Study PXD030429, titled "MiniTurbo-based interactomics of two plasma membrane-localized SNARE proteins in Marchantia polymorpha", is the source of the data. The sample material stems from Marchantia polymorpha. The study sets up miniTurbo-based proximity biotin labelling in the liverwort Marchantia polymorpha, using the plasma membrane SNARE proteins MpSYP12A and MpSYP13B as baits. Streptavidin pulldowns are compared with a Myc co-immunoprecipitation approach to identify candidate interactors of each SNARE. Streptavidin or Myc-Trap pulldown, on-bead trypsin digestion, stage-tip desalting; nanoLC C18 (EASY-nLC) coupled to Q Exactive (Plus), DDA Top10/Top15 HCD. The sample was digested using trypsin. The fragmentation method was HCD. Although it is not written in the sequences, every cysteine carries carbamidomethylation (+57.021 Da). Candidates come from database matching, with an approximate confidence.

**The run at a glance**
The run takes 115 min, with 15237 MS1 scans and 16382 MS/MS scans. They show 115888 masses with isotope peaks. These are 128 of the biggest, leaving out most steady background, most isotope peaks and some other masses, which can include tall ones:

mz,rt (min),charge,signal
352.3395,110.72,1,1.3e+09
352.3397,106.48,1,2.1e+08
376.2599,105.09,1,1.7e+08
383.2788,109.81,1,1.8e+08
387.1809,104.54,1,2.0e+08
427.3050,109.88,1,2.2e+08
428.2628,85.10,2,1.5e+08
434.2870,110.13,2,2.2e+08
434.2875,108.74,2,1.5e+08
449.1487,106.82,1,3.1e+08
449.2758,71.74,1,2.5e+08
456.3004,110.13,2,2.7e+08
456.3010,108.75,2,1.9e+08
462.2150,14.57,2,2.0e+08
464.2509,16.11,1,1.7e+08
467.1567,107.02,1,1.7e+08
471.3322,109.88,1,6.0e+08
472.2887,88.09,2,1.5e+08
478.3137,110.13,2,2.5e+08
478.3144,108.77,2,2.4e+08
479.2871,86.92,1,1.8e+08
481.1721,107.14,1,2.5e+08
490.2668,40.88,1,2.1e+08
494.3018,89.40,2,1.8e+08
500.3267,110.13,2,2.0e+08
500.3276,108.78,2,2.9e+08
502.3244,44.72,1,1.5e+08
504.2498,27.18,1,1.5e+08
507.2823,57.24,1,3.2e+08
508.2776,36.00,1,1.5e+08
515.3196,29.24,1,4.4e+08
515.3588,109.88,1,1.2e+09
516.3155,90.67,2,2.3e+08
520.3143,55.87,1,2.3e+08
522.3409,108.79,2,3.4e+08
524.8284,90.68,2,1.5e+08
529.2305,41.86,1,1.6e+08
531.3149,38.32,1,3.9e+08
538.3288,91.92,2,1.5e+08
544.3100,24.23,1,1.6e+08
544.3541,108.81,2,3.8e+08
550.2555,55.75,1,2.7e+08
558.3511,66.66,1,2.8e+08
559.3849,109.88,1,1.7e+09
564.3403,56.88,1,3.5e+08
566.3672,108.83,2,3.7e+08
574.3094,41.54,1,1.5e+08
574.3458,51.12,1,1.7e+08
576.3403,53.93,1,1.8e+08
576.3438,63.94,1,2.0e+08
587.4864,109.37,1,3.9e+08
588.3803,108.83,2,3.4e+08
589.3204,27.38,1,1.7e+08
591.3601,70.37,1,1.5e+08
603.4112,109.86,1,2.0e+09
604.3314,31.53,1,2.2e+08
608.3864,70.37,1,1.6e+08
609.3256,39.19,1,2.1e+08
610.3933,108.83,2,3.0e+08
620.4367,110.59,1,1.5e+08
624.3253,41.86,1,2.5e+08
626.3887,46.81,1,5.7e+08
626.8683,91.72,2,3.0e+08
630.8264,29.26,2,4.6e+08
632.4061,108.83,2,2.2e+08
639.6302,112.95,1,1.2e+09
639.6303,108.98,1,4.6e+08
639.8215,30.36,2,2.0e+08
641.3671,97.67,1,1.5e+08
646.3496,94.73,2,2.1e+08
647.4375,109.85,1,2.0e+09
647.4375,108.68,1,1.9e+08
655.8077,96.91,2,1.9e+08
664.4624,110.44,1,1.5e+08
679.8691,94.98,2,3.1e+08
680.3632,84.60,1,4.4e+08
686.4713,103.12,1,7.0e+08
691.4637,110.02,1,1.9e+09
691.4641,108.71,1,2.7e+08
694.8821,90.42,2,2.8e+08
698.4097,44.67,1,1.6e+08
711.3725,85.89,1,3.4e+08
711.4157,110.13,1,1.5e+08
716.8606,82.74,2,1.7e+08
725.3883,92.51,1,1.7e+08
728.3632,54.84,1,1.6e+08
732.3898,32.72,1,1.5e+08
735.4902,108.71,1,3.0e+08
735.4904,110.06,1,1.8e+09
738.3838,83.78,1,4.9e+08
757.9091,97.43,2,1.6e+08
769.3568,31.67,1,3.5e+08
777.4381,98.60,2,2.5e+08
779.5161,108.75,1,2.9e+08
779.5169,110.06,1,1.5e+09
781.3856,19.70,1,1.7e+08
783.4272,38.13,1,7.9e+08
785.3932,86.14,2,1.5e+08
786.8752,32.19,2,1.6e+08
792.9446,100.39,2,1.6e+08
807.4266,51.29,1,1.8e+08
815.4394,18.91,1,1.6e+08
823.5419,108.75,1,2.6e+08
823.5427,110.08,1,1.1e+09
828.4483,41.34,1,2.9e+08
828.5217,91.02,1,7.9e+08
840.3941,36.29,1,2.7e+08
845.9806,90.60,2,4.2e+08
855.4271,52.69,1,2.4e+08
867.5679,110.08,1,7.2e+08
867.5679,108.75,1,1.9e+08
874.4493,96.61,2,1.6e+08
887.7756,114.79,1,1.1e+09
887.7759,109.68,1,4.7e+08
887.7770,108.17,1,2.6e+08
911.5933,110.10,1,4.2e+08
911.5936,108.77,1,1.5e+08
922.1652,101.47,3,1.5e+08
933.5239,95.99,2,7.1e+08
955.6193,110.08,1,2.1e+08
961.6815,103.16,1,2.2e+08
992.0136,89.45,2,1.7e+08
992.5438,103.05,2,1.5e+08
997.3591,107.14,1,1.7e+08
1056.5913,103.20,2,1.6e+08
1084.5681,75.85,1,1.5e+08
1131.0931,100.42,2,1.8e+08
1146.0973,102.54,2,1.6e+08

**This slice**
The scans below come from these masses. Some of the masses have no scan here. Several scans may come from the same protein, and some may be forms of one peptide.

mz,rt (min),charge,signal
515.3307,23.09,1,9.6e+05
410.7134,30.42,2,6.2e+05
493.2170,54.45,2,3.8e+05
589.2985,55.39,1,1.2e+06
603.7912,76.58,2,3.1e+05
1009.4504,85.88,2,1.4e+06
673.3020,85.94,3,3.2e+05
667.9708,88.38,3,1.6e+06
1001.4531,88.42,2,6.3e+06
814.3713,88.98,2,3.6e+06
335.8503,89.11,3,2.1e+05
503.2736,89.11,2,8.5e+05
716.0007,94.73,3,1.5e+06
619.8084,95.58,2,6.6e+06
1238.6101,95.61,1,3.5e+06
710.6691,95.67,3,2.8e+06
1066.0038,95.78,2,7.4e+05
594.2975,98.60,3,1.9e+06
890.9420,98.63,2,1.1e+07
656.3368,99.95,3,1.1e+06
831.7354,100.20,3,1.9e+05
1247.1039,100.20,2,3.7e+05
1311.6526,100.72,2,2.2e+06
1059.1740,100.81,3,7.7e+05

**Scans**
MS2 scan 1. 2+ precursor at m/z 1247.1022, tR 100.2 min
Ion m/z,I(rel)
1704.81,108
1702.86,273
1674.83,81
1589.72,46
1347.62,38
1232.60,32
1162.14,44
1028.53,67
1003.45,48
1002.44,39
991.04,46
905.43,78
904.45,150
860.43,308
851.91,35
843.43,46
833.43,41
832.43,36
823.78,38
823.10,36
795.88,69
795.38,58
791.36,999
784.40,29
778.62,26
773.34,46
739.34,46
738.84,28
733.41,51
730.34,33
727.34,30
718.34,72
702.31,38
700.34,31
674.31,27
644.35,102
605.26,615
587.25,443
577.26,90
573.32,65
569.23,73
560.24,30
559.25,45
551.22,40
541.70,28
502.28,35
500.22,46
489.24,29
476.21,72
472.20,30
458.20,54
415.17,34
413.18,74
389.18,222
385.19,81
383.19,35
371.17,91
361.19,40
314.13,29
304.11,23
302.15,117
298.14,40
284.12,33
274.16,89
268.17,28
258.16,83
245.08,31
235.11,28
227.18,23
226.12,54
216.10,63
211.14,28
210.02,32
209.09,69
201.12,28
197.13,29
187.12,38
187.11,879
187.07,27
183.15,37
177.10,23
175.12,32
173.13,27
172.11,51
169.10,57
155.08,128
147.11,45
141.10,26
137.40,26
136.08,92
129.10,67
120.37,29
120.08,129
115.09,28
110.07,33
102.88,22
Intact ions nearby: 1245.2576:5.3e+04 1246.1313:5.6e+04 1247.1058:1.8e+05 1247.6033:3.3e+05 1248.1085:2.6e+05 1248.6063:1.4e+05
Interpreted peaks: y2 187.11 | y8 791.36 | y9 904.45 | b2 258.16 | b4 502.28 | b5 573.32 | b6 644.35 | b8 860.43 | b10 1028.53 | b12 1232.60 | b13 1347.62 | b13 2+ 674.31 | b14 2+ 738.84 | b15 2+ 795.38 | b16 1702.86 | b16 2+ 851.91 | y2-H2O 169.10 | y3-H2O 298.14 | y5-H2O 472.20 | y8-H2O 773.34 | b14-NH3 2+ 730.34 | b16-NH3 2+ 843.43 | a8 832.43 | int(PG) 155.08 | int(LP-CO) 183.15 | int(LP) 211.14 | int(PAG) 226.12 | int(FS) 235.11 | int(DE) 245.08 | int(PGF) 302.15 | int(SSE) 304.11 | int(SEP) 314.13 | int(PGFS) 389.18 | int(PGFSS) 476.21 | int(PGFSSE) 605.26 | Imm-F 120.08 | b14 2+ M+1 739.34 | b15 2+ M+1 795.88
Best candidate: RTPFAASEPAGFDELLPGFSSEPA
Probability: 0.99
Protein: J domain-containing protein (AXG93_2189s1230, A0A176WQV3)

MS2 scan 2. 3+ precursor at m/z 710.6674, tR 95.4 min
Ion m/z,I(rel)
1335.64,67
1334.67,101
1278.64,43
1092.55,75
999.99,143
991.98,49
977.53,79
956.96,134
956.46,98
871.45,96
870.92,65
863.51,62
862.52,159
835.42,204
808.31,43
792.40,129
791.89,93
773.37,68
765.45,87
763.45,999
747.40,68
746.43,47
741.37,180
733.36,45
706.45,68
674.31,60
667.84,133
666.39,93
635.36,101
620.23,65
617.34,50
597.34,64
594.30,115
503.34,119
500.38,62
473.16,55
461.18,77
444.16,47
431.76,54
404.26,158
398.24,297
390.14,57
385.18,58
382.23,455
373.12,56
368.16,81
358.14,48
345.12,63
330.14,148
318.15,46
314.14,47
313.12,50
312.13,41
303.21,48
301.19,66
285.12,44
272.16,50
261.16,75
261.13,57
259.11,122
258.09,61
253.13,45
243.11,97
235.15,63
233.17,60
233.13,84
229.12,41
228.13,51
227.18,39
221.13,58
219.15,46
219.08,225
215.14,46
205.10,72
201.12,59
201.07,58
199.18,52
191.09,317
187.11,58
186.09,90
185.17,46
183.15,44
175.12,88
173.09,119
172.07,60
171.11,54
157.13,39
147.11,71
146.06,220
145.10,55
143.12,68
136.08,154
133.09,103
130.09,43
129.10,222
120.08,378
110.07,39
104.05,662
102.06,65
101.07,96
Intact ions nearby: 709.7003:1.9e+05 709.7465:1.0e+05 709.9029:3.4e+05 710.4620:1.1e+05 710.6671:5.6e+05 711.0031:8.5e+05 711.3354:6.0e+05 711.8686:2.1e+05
Interpreted peaks: y1 147.11 | y2 303.21 | y3 404.26 | y4 503.34 | y5 666.39 | y6 763.45 | y6 2+ 382.23 | y7 862.52 | y7 2+ 431.76 | y8 977.53 | y9 1092.55 | y12 1334.67 | y12 2+ 667.84 | y13 2+ 741.37 | y14 2+ 791.89 | y15 2+ 835.42 | y16 2+ 870.92 | y18 2+ 956.46 | y19 2+ 999.99 | b2 219.08 | b4 390.14 | b5 461.18 | y1-H2O 129.10 | y1-NH3 130.09 | y6-NH3 746.43 | b2-H2O 201.07 | b3-H2O 258.09 | b4-NH3 373.12 | b5-NH3 444.16 | a2 191.09 | int(GN) 172.07 | int(NA) 186.09 | int(VT) 201.12 | int(FG) 205.10 | int(PY-CO) 233.13 | int(GNA) 243.11 | int(SGN) 259.11 | int(PY) 261.13 | int(SGNA) 330.14 | int(GGQD) 358.14 | int(PYVTR) 617.34 | Imm-Q 101.07 | Imm-M 104.05 | Imm-F 120.08 | Imm-Y 136.08 | y18 2+ M+1 956.96
Best candidate: MSGNASTFGGQDDVPYVTRK
Probability: 0.99
Protein: J domain-containing protein (AXG93_2189s1230, A0A176WQV3)

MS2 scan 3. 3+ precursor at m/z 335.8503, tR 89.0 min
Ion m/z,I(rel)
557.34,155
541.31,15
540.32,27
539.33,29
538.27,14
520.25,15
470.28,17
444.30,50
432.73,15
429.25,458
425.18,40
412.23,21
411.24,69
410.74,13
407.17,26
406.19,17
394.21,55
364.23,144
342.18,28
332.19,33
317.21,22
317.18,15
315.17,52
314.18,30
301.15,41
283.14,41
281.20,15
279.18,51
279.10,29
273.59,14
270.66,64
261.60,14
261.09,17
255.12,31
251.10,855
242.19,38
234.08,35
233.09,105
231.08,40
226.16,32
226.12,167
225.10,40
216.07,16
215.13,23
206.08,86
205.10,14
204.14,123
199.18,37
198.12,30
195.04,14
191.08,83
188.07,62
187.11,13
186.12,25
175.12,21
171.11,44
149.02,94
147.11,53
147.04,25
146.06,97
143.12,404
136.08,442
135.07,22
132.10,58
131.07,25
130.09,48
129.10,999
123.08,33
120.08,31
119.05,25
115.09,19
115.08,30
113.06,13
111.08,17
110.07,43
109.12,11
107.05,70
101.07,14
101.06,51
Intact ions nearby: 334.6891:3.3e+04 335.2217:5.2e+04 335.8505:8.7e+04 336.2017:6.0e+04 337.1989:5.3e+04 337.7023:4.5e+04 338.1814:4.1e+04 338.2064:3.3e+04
Interpreted peaks: y1 147.11 | y2 204.14 | y3 332.19 | y4 429.25 | y4 2+ 215.13 | y5 557.34 | y5 2+ 279.18 | y7 2+ 364.23 | b2 279.10 | y1-H2O 129.10 | y1-NH3 130.09 | y2-H2O 186.12 | y2-NH3 187.11 | y3-H2O 314.18 | y3-NH3 315.17 | y4-H2O 411.24 | y5-NH3 2+ 270.66 | b2-H2O 261.09 | a2 251.10 | int(GL-CO) 143.12 | int(GL) 171.11 | int(PQ-CO) 198.12 | int(PQ) 226.12 | int(KP) 226.16 | int(LK) 242.19 | int(PQG) 283.14 | Imm-Q 101.07 | Imm-Y 136.08
Best candidate: DYGLKPQGK
Probability: 0.99
Protein: J domain-containing protein (AXG93_2189s1230, A0A176WQV3)

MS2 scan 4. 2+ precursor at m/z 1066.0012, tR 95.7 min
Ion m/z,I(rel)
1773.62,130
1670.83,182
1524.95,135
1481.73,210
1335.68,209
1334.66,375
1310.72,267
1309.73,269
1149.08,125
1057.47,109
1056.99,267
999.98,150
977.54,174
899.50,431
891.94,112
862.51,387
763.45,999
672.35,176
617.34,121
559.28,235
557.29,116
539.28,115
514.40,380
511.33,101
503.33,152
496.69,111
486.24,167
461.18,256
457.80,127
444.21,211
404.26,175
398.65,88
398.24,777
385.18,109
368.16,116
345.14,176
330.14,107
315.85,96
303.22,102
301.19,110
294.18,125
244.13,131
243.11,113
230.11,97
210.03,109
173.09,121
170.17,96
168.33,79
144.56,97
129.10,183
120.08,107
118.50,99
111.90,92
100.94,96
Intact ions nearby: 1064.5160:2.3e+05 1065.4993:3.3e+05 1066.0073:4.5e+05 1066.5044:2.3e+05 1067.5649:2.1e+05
Interpreted peaks: y2 303.22 | y3 404.26 | y4 503.33 | y6 763.45 | y7 862.51 | y8 977.54 | y12 1334.66 | y13 1481.73 | y19 2+ 999.98 | b5 461.18 | y1-H2O 129.10 | prec-NH3 2+ 1056.99 | int(SGNA) 330.14 | int(PYVTR) 617.34 | Imm-F 120.08
Best candidate: MSGNASTFGGQDDVPYVTRK with an M+1 precursor
Probability: 0.99
Protein: J domain-containing protein (AXG93_2189s1230, A0A176WQV3)

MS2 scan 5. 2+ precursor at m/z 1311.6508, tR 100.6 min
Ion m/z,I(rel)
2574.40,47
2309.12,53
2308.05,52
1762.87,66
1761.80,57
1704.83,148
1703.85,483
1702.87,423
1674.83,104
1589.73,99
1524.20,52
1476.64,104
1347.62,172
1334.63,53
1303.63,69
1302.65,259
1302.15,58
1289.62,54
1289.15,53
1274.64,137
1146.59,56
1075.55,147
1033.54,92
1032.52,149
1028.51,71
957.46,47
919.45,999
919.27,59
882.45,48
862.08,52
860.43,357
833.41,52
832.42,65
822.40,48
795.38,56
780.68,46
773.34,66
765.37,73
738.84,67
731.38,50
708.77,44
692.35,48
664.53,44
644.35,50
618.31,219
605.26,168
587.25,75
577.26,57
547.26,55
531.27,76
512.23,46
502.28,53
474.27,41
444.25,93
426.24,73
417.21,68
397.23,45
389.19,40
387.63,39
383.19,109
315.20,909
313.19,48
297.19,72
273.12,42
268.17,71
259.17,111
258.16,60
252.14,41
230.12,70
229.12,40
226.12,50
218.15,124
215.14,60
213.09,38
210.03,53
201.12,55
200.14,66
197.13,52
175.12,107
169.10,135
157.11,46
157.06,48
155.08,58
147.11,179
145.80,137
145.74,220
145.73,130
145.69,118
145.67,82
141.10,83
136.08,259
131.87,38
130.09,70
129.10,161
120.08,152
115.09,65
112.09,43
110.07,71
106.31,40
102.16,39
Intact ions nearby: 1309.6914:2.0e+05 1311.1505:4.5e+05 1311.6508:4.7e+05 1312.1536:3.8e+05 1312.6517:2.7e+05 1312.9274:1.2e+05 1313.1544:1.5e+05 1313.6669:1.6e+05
Interpreted peaks: y1 147.11 | y2 218.15 | y3 315.20 | y4 444.25 | y5 531.27 | y6 618.31 | y7 765.37 | y8 822.40 | y9 919.45 | y10 1032.52 | y12 1274.64 | b2 258.16 | b4 502.28 | b6 644.35 | b7 731.38 | b8 860.43 | b9 957.46 | b10 1028.51 | b13 1347.62 | b14 2+ 738.84 | b15 1589.73 | b15 2+ 795.38 | b16 1702.87 | y1-H2O 129.10 | y1-NH3 130.09 | y2-H2O 200.14 | y2-NH3 201.12 | y3-H2O 297.19 | y4-H2O 426.24 | prec-H2O 2+ 1302.15 | prec-NH3 2+ 1302.65 | int(PA-CO) 141.10 | int(PG) 155.08 | int(PA) 169.10 | int(PAG) 226.12 | int(AAS) 230.12 | int(LPG) 268.17 | int(TPFA) 417.21 | int(PGFSSE) 605.26 | Imm-R-NH3 112.09 | Imm-F 120.08
Best candidate: RTPFAASEPAGFDELLPGFSSEPAK with an M+1 precursor
Probability: 0.99
Protein: J domain-containing protein (AXG93_2189s1230, A0A176WQV3)

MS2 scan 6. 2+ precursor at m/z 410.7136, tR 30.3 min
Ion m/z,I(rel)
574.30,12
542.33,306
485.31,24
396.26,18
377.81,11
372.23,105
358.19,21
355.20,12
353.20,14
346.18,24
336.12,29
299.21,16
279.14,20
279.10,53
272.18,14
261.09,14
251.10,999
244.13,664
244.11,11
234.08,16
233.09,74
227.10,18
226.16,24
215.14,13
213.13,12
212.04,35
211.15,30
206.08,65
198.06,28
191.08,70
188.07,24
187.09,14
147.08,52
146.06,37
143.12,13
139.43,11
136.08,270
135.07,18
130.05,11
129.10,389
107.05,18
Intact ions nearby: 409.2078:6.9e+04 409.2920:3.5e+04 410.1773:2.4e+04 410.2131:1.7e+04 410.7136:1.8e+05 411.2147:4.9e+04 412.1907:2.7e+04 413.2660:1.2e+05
Against scan 3, this peptide measures about 185.12 Da lighter. Shared peaks include scan 3's b2. Shifted by that mass: that scan's y3 to 147.08 (y1 here), y4 to 244.13 (y2 here), y5 to 372.23 (y3 here).
Interpreted peaks: y1 147.08 | y2 244.13 | y3 372.23 | y4 485.31 | y5 542.33 | y6 2+ 353.20 | b2 279.10 | b3 336.12 | y1-NH3 130.05 | y2-NH3 227.10 | y3-NH3 355.20 | b2-H2O 261.09 | a2 251.10 | int(KP) 226.16 | int(GLKP) 396.26 | Imm-Y 136.08
Best candidate: DYGLKPQ
Probability: 0.99
Protein: J domain-containing protein (AXG93_2189s1230, A0A176WQV3)

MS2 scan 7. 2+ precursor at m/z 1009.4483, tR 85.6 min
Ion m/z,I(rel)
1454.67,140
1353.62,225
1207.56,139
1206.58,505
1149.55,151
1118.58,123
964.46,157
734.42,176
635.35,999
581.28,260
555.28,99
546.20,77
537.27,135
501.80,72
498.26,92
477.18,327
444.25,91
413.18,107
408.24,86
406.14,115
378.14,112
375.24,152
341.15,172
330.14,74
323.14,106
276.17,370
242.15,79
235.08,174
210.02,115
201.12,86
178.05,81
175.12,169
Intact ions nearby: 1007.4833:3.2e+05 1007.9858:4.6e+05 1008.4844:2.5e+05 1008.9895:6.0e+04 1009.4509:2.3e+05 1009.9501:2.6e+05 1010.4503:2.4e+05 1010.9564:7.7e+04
Interpreted peaks: y1 175.12 | y2 276.17 | y3 375.24 | y5 635.35 | y6 734.42 | y10 1149.55 | y11 1206.58 | b2 235.08 | b4 406.14 | b5 477.18 | b5-CH4SO 413.18 | b6-H2O 546.20 | a4 378.14 | int(VT) 201.12 | int(SGNA) 330.14
Best candidate: M[Oxidation]SGNASTFGGQDDVPYVTR
Probability: 0.99
Protein: J domain-containing protein (AXG93_2189s1230, A0A176WQV3)

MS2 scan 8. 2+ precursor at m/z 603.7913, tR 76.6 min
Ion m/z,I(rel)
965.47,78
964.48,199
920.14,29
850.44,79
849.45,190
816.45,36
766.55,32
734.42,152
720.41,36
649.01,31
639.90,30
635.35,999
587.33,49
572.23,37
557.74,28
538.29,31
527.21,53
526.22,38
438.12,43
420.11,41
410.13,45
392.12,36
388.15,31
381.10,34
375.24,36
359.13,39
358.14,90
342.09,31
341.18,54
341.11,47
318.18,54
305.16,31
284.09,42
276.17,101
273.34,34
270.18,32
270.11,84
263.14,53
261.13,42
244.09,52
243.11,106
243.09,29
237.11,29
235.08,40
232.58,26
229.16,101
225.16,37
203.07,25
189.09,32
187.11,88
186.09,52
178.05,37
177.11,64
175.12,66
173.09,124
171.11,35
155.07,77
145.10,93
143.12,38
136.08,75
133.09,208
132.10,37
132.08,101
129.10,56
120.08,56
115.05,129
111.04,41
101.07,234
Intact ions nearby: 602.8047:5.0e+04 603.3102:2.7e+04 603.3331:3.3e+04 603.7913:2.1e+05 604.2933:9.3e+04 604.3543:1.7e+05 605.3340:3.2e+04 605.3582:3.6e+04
Compared with scan 7, this peptide measures about 811.31 Da lighter. Shared peaks include scan 7's y1, y2, y3, y5 and y6.
Interpreted peaks: y1 175.12 | y2 276.17 | y3 375.24 | y4 538.29 | y5 635.35 | y5 2+ 318.18 | y6 734.42 | y7 849.45 | y8 964.48 | b2 115.05 | b3 243.11 | b4 358.14 | b6 572.23 | b4-NH3 341.11 | int(GQ) 186.09 | int(QD) 244.09 | int(YV) 263.14 | Imm-Q 101.07 | Imm-Y 136.08
Best candidate: GGQDDVPYVTR
Probability: 0.99
Protein: J domain-containing protein (AXG93_2189s1230, A0A176WQV3)

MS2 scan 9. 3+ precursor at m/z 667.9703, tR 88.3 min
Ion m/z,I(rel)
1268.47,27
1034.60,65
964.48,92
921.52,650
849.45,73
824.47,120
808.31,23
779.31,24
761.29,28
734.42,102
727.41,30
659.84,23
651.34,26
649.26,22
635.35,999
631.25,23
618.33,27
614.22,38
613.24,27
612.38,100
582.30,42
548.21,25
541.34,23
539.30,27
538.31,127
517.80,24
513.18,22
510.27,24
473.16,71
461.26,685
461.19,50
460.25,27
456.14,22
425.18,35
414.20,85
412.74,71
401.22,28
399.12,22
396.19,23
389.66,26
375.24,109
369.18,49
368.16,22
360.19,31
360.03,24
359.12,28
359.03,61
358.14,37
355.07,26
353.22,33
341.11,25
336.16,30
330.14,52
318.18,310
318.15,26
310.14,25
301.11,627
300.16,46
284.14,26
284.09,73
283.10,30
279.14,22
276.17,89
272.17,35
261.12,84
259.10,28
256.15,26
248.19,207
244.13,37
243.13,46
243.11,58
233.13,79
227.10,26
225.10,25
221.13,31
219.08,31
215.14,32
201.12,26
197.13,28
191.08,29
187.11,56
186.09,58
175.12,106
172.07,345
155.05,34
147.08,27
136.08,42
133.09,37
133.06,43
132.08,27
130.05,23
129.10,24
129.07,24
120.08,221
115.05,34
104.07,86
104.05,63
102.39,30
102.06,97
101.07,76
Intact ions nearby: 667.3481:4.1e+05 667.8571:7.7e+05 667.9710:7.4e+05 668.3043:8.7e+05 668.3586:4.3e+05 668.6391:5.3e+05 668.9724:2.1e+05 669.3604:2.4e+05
Relative to scan 7, the neutral mass is about 15.99 Da lighter. The peaks in common include scan 7's y1, y2, y3, y5 and y6. Shifted by that mass: that scan's b2 to 219.08, b5 to 461.19.
Interpreted peaks: y1 175.12 | y2 276.17 | y3 375.24 | y4 538.31 | y5 635.35 | y5 2+ 318.18 | y6 734.42 | y7 849.45 | y8 964.48 | b2 219.08 | b5 461.19 | b6 548.21 | b7 649.26 | b13 1268.47 | y5-NH3 618.33 | b7-H2O 631.25 | b8-NH3 779.31 | a2 191.08 | int(GNA) 243.11 | int(SGN) 259.10 | int(STF-H2O) 318.15 | int(SGNA) 330.14 | int(STF) 336.16 | int(GGQD) 358.14 | int(QDD) 359.12 | int(VPY) 360.19 | Imm-Q 101.07 | Imm-M 104.05 | Imm-F 120.08 | Imm-Y 136.08
Best candidate: MSGNASTFGGQDDVPYVTR
Probability: 0.99
Protein: J domain-containing protein (AXG93_2189s1230, A0A176WQV3)
Probable co-eluting peptide: NGELPPDAGVIPR (2+), giving b2 172.07 | y2 272.17 | b3 301.11 | b4 414.20 | y5 541.34 | y6 612.38 | y7 727.41 | y8 824.47 | y9 921.52 | y10 1034.60

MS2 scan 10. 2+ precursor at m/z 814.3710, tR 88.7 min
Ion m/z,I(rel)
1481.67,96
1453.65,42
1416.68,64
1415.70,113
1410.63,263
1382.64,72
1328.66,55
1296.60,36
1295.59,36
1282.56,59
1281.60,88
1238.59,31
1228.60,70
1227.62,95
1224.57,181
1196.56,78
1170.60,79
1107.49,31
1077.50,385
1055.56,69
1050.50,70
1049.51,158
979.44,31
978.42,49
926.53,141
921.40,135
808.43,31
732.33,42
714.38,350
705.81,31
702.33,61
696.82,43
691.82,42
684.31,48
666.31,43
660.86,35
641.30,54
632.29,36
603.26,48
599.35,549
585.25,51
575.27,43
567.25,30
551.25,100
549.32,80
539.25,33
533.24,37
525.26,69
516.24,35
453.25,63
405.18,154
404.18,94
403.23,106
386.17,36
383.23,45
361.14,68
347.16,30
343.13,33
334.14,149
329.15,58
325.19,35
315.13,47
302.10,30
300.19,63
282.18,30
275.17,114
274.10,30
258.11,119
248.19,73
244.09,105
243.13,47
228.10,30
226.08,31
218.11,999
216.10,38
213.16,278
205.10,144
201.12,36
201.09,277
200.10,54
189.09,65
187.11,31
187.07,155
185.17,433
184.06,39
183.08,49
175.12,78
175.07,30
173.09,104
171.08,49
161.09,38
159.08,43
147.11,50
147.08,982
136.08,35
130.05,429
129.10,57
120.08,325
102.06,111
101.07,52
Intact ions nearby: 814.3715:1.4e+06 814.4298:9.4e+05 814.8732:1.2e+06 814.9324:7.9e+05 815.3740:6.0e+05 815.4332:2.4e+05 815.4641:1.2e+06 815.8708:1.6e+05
Interpreted peaks: y1 147.08 | y2 218.11 | y3 347.16 | y4 404.18 | y5 551.25 | y11 1238.59 | y12 1295.59 | y14 1453.65 | b2 175.07 | b9 921.40 | b10 978.42 | b11 1077.50 | b11 2+ 539.25 | b12 1224.57 | b13 1281.60 | b13 2+ 641.30 | b14 1410.63 | b14 2+ 705.81 | b15 1481.67 | y1-NH3 130.05 | y2-H2O 200.10 | y2-NH3 201.09 | y3-H2O 329.15 | y4-H2O 386.17 | y5-H2O 533.24 | b3-H2O 244.09 | b4-H2O 315.13 | b13-H2O 2+ 632.29 | b14-H2O 2+ 696.82 | b15-H2O 2+ 732.33 | a11 1049.51 | a14 1382.64 | int(SA) 159.08 | int(GE) 187.07 | int(FG) 205.10 | int(SAG) 216.10 | int(GEA) 258.11 | int(FGE) 334.14 | int(FGEA) 405.18 | Imm-Q 101.07 | Imm-E 102.06 | Imm-F 120.08 | Imm-Y 136.08 | y12 M+1 1296.60
Best candidate: SSSAGPRYDGVFGEAQ
Probability: 0.98
Protein: J domain-containing protein (AXG93_2189s1230, A0A176WQV3)

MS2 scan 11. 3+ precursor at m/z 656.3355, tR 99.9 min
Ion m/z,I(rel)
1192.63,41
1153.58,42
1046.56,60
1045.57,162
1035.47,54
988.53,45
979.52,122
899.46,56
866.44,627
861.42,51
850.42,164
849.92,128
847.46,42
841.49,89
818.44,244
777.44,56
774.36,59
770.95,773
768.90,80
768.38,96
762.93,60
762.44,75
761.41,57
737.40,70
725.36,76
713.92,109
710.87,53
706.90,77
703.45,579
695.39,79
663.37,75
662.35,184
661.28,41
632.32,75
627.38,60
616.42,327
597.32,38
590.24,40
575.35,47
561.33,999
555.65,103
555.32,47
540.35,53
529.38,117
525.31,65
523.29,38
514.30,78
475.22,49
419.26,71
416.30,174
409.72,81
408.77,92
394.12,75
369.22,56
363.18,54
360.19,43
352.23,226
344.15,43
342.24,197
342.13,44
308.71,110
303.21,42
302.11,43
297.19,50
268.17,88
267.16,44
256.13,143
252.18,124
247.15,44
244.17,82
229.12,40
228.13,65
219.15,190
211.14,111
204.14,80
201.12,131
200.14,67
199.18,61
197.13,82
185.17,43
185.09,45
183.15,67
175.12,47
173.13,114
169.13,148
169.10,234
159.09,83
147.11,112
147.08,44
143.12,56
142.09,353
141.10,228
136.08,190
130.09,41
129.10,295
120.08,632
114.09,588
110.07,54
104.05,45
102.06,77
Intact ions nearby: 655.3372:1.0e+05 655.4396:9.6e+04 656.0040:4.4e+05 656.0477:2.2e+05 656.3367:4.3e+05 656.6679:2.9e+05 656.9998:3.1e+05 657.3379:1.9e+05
Interpreted peaks: y1 147.11 | y2 204.14 | y4 419.26 | y6 662.35 | y7 761.41 | y8 818.44 | y8 2+ 409.72 | y10 988.53 | y11 1045.57 | y11 2+ 523.29 | y12 1192.63 | y14 2+ 710.87 | y15 2+ 768.38 | y16 2+ 849.92 | y17 2+ 899.46 | y18 3+ 632.32 | b2 169.10 | b3 268.17 | b6 661.28 | b7 774.36 | b10 1035.47 | y1-H2O 129.10 | y1-NH3 130.09 | a2 141.10 | int(GGL) 228.13 | int(DDL) 344.15 | int(PVY) 360.19 | int(YDD) 394.12 | int(PVYD) 475.22 | int(PVYDD) 590.24 | Imm-E 102.06 | Imm-F 120.08 | Imm-Y 136.08 | y16 2+ M+1 850.42
Best candidate: APVYDDLFGGLGVNESKGK with an M+1 precursor
Probability: 0.99
Protein: J domain-containing protein (AXG93_2189s1230, A0A176WQV3)

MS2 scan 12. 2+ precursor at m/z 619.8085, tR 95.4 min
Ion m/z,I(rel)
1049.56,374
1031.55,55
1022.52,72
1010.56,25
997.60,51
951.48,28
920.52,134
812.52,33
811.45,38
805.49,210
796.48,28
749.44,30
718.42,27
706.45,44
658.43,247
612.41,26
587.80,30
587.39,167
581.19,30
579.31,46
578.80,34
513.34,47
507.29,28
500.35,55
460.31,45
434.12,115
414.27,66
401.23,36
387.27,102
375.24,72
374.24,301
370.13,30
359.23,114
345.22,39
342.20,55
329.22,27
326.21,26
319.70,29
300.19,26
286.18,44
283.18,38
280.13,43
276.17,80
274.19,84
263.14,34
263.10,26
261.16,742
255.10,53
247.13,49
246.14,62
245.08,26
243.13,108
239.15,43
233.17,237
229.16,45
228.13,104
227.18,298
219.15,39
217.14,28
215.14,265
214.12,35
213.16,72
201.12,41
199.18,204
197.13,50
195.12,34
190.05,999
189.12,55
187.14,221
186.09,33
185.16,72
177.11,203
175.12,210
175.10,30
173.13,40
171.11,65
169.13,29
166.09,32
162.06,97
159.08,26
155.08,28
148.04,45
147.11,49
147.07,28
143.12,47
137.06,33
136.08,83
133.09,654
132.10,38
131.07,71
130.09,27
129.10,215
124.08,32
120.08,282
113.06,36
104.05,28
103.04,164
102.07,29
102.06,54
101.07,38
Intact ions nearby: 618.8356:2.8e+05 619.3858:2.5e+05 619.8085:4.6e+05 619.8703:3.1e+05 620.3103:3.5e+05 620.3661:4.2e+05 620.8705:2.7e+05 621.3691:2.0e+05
Interpreted peaks: y1 175.12 | y2 274.19 | y3 387.27 | y4 500.35 | y5 587.39 | y6 658.43 | y7 805.49 | y8 920.52 | y9 1049.56 | b1 190.05 | b3 434.12 | b4 581.19 | y9-H2O 1031.55 | b2-CH4SO 255.10 | b3-CH4SO 370.13 | a1 162.06 | Imm-E 102.06 | Imm-M 104.05 | Imm-F 120.08
Best candidate: [Acetyl]-M[Oxidation]EDFASILVR
Probability: 0.99
Protein: J domain-containing protein (AXG93_2189s1230, A0A176WQV3)

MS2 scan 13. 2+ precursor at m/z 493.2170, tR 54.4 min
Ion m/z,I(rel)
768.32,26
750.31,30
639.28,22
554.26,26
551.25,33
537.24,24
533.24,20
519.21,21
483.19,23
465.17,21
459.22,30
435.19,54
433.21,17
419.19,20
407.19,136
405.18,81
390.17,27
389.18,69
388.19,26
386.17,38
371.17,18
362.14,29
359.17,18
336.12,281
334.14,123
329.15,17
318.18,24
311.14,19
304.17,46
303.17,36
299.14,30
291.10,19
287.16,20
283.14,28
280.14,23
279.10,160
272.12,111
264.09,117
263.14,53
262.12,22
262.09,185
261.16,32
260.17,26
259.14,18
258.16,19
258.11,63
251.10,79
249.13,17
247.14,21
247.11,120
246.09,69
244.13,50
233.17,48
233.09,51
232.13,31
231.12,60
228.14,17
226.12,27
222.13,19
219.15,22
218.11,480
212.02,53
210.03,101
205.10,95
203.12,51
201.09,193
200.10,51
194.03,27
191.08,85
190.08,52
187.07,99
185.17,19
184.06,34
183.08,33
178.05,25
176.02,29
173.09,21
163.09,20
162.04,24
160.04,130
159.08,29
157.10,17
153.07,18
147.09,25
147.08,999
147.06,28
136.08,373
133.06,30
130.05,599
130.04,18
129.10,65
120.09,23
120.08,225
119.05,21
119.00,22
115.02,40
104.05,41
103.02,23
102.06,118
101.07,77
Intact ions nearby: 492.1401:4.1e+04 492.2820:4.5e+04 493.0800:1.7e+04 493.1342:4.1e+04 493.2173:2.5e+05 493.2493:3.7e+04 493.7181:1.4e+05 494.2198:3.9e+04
Compared with scan 10, this peptide measures about 642.31 Da lighter. Shared peaks include that scan's y1, y2 and y5. Shifted by that mass: scan 10's b9 to 279.10 (b2 here), b10 to 336.12 (b3 here), b11 to 435.19 (b4 here), b13 to 639.28 (b6 here), b14 to 768.32 (b7 here).
Interpreted peaks: y1 147.08 | y2 218.11 | y5 551.25 | b2 279.10 | b3 336.12 | b4 435.19 | b6 639.28 | b7 768.32 | y1-NH3 130.05 | y2-H2O 200.10 | y2-NH3 201.09 | y3-H2O 329.15 | y4-H2O 386.17 | y5-H2O 533.24 | b7-H2O 750.31 | a2 251.10 | a4 407.19 | int(GV-CO) 129.10 | int(GV) 157.10 | int(GE-CO) 159.08 | int(GE) 187.07 | int(FG) 205.10 | int(VF-CO) 219.15 | int(VF) 247.14 | int(GEA) 258.11 | int(DGV) 272.12 | int(GVF) 304.17 | int(FGE) 334.14 | int(FGEA) 405.18 | int(DGVF) 419.19 | int(VFGE) 433.21 | Imm-Q 101.07 | Imm-E 102.06 | Imm-F 120.08 | Imm-Y 136.08
Best candidate: YDGVFGEAQ
Probability: 0.98
Protein: J domain-containing protein (AXG93_2189s1230, A0A176WQV3)

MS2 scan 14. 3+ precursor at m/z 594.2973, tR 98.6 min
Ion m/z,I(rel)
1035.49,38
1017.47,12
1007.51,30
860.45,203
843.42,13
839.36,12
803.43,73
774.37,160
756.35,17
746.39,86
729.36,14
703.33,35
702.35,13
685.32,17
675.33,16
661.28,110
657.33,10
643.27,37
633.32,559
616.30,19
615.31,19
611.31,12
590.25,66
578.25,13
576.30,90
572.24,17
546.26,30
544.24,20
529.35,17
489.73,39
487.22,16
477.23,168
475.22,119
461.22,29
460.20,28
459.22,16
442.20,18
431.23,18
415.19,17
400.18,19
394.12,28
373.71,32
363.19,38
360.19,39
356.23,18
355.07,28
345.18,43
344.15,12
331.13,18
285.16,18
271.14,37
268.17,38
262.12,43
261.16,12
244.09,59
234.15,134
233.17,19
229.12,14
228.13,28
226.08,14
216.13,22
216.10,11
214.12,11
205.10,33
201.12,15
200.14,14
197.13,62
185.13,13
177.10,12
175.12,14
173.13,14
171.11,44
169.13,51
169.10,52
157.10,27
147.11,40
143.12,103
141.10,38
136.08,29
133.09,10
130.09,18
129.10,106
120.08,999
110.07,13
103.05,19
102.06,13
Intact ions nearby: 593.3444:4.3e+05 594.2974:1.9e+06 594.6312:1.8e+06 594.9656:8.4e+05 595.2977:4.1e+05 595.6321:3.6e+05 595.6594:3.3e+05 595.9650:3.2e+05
Interpreted peaks: y1 147.11 | y2 234.15 | y3 363.19 | y4 477.23 | y5 576.30 | y6 633.32 | y7 2+ 373.71 | y8 803.43 | y9 860.45 | b2 169.10 | b3 268.17 | b4 431.23 | b5 546.26 | b6 661.28 | b7 774.37 | b10 1035.49 | y1-H2O 129.10 | y1-NH3 130.09 | y2-H2O 216.13 | y3-H2O 345.18 | y4-H2O 459.22 | y4-NH3 460.20 | y6-H2O 615.31 | y6-NH3 616.30 | y9-NH3 843.42 | b6-H2O 643.27 | b7-H2O 756.35 | b10-H2O 1017.47 | a2 141.10 | int(GL-CO) 143.12 | int(GV) 157.10 | int(PV-CO) 169.13 | int(GL) 171.11 | int(FG-CO) 177.10 | int(PV) 197.13 | int(DL-CO) 201.12 | int(FG) 205.10 | int(VN) 214.12 | int(NE-CO) 216.10 | int(NE-H2O) 226.08 | int(GGL) 228.13 | int(DL) 229.12 | int(LF-CO) 233.17 | int(NE) 244.09 | int(LF) 261.16 | int(FGG) 262.12 | int(GVN) 271.14 | int(GGLG) 285.16 | int(DDL) 344.15 | int(PVY) 360.19 | int(YDD) 394.12 | int(GVNE) 400.18 | int(PVYD) 475.22 | int(PVYDD) 590.25 | int(PVYDDL) 703.33 | Imm-E 102.06 | Imm-F 120.08 | Imm-Y 136.08
Best candidate: APVYDDLFGGLGVNESK
Probability: 0.99
Protein: J domain-containing protein (AXG93_2189s1230, A0A176WQV3)

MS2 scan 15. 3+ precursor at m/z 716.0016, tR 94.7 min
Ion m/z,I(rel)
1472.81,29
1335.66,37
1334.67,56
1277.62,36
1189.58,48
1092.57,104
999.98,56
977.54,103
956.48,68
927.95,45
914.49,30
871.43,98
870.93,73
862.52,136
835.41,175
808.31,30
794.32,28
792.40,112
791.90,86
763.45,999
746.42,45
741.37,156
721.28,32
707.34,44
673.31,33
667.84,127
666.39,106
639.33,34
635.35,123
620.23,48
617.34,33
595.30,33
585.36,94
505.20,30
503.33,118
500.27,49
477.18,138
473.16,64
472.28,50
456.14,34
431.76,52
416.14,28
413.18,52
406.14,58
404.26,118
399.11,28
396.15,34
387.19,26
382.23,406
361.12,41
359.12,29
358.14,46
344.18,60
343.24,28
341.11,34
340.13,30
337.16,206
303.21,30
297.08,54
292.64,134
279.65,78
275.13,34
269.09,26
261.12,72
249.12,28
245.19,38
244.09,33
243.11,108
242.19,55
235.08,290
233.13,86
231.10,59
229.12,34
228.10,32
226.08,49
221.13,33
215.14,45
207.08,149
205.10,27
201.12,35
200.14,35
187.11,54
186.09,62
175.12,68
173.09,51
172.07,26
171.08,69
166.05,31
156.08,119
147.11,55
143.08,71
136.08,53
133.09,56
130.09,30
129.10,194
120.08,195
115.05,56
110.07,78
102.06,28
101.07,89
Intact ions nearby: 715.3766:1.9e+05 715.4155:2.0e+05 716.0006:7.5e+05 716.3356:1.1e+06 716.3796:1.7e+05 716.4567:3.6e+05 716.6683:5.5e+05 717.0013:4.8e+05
Against scan 2, this peptide measures about 16.00 Da heavier. Recurring here: that scan's y9, y12, y12 2+, y13 2+, y14 2+, y15 2+, y16 2+ and y19 2+. Shifted by that mass: that scan's b4 to 406.14, b5 to 477.18.
Interpreted peaks: y1 147.11 | y2 303.21 | y3 404.26 | y4 503.33 | y5 666.39 | y6 763.45 | y6 2+ 382.23 | y7 862.52 | y7 2+ 431.76 | y8 977.54 | y9 1092.57 | y11 2+ 639.33 | y12 1334.67 | y12 2+ 667.84 | y13 2+ 741.37 | y14 2+ 791.90 | y15 2+ 835.41 | y16 2+ 870.93 | y17 2+ 927.95 | y19 2+ 999.98 | b2 235.08 | b4 406.14 | b5 477.18 | y1-H2O 129.10 | y1-NH3 130.09 | y6-NH3 746.42 | b2-CH4SO 171.08 | b3-CH4SO 228.10 | b5-CH4SO 413.18 | b8-H2O 794.32 | a2 207.08 | int(GG) 115.05 | int(GN) 172.07 | int(NA) 186.09 | int(VT) 201.12 | int(FG) 205.10 | int(TF-CO) 221.13 | int(PY-CO) 233.13 | int(GNA) 243.11 | int(QD) 244.09 | int(TF) 249.12 | int(PY) 261.12 | int(GGQD) 358.14 | int(QDD) 359.12 | int(GQDD) 416.14 | int(PYVTR) 617.34 | Imm-Q 101.07 | Imm-F 120.08 | Imm-Y 136.08 | y14 2+ M+1 792.40 | y16 2+ M+1 871.43
Best candidate: M[Oxidation]SGNASTFGGQDDVPYVTRK
Probability: 0.99
Protein: J domain-containing protein (AXG93_2189s1230, A0A176WQV3)

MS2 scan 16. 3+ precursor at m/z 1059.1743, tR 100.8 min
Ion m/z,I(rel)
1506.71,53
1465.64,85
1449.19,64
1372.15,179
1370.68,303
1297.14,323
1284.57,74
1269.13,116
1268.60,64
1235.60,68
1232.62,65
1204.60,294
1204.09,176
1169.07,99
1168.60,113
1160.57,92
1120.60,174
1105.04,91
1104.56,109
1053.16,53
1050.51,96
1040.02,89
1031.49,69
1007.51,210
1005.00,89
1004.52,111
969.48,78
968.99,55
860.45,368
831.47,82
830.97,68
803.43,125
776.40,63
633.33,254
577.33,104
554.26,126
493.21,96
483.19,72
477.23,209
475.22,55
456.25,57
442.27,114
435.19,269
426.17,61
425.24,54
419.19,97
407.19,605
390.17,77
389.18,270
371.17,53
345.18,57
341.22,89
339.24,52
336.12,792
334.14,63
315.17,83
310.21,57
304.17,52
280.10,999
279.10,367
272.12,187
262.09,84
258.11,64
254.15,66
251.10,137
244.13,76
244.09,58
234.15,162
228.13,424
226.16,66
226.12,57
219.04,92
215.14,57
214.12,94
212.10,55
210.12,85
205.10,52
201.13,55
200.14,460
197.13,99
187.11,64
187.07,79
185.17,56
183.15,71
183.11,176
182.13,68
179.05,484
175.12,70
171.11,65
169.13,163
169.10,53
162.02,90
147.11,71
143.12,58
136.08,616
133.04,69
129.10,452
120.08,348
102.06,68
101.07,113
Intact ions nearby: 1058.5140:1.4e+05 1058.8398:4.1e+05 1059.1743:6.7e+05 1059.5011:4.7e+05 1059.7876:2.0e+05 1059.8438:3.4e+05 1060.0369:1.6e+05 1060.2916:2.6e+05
Interpreted peaks: y1 147.11 | y2 234.15 | y4 477.23 | y6 633.33 | y8 803.43 | y9 860.45 | y10 1007.51 | y11 1120.60 | y18 2+ 968.99 | y19 2+ 1004.52 | y20 2+ 1040.02 | y21 2+ 1104.56 | y22 2+ 1168.60 | y23 2+ 1204.09 | y25 2+ 1297.14 | y26 2+ 1370.68 | b2 279.10 | b3 336.12 | b4 435.19 | y1-H2O 129.10 | y3-H2O 345.18 | a2 251.10 | a4 407.19 | prec-NH3 3+ 1053.16 | int(GGL) 228.13 | int(GEA) 258.11 | int(DGV) 272.12 | int(GVF) 304.17 | int(FGE) 334.14 | int(DGVF) 419.19 | int(PVYD) 475.22 | Imm-Q 101.07 | Imm-E 102.06 | Imm-F 120.08 | Imm-Y 136.08 | y23 2+ M+1 1204.60
Best candidate: YDGVFGEAQEAARAPVYDDLFGGLGVNESK with an M+1 precursor
Probability: 0.99
Protein: J domain-containing protein (AXG93_2189s1230, A0A176WQV3)

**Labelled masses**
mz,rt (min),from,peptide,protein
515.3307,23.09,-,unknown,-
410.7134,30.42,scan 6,DYGLKPQ,J domain-containing protein (A0A176WQV3)
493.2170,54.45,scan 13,YDGVFGEAQ,J domain-containing protein (A0A176WQV3)
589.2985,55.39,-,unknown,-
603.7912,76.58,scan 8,GGQDDVPYVTR,J domain-containing protein (A0A176WQV3)
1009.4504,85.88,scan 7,M[Oxidation]SGNASTFGGQDDVPYVTR,J domain-containing protein (A0A176WQV3)
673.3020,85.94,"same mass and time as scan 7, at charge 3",M[Oxidation]SGNASTFGGQDDVPYVTR,J domain-containing protein (A0A176WQV3)
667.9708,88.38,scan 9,MSGNASTFGGQDDVPYVTR,J domain-containing protein (A0A176WQV3)
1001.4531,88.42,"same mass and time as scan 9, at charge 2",MSGNASTFGGQDDVPYVTR,J domain-containing protein (A0A176WQV3)
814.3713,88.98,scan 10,SSSAGPRYDGVFGEAQ,J domain-containing protein (A0A176WQV3)
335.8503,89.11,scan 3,DYGLKPQGK,J domain-containing protein (A0A176WQV3)
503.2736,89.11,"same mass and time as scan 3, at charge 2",DYGLKPQGK,J domain-containing protein (A0A176WQV3)
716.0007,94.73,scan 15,M[Oxidation]SGNASTFGGQDDVPYVTRK,J domain-containing protein (A0A176WQV3)
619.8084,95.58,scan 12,[Acetyl]-M[Oxidation]EDFASILVR,J domain-containing protein (A0A176WQV3)
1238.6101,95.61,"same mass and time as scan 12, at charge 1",[Acetyl]-M[Oxidation]EDFASILVR,J domain-containing protein (A0A176WQV3)
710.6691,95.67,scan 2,MSGNASTFGGQDDVPYVTRK,J domain-containing protein (A0A176WQV3)
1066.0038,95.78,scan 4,MSGNASTFGGQDDVPYVTRK with an M+1 precursor,J domain-containing protein (A0A176WQV3)
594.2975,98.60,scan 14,APVYDDLFGGLGVNESK,J domain-containing protein (A0A176WQV3)
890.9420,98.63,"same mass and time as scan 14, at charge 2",APVYDDLFGGLGVNESK,J domain-containing protein (A0A176WQV3)
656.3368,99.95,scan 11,APVYDDLFGGLGVNESKGK with an M+1 precursor,J domain-containing protein (A0A176WQV3)
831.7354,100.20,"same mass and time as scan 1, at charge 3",RTPFAASEPAGFDELLPGFSSEPA,J domain-containing protein (A0A176WQV3)
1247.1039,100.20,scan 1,RTPFAASEPAGFDELLPGFSSEPA,J domain-containing protein (A0A176WQV3)
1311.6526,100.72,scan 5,RTPFAASEPAGFDELLPGFSSEPAK with an M+1 precursor,J domain-containing protein (A0A176WQV3)
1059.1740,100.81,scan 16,YDGVFGEAQEAARAPVYDDLFGGLGVNESK with an M+1 precursor,J domain-containing protein (A0A176WQV3)

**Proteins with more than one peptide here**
- Scans 1, 2, 3, 4, 5, 6, 7, 8, 9, 10, 11, 12, 13, 14, 15 and 16: 13 peptides of J domain-containing protein (AXG93_2189s1230, A0A176WQV3). These scans cover residues 33-51, 83-102, 135-173 and 189-213 of its 949 residues.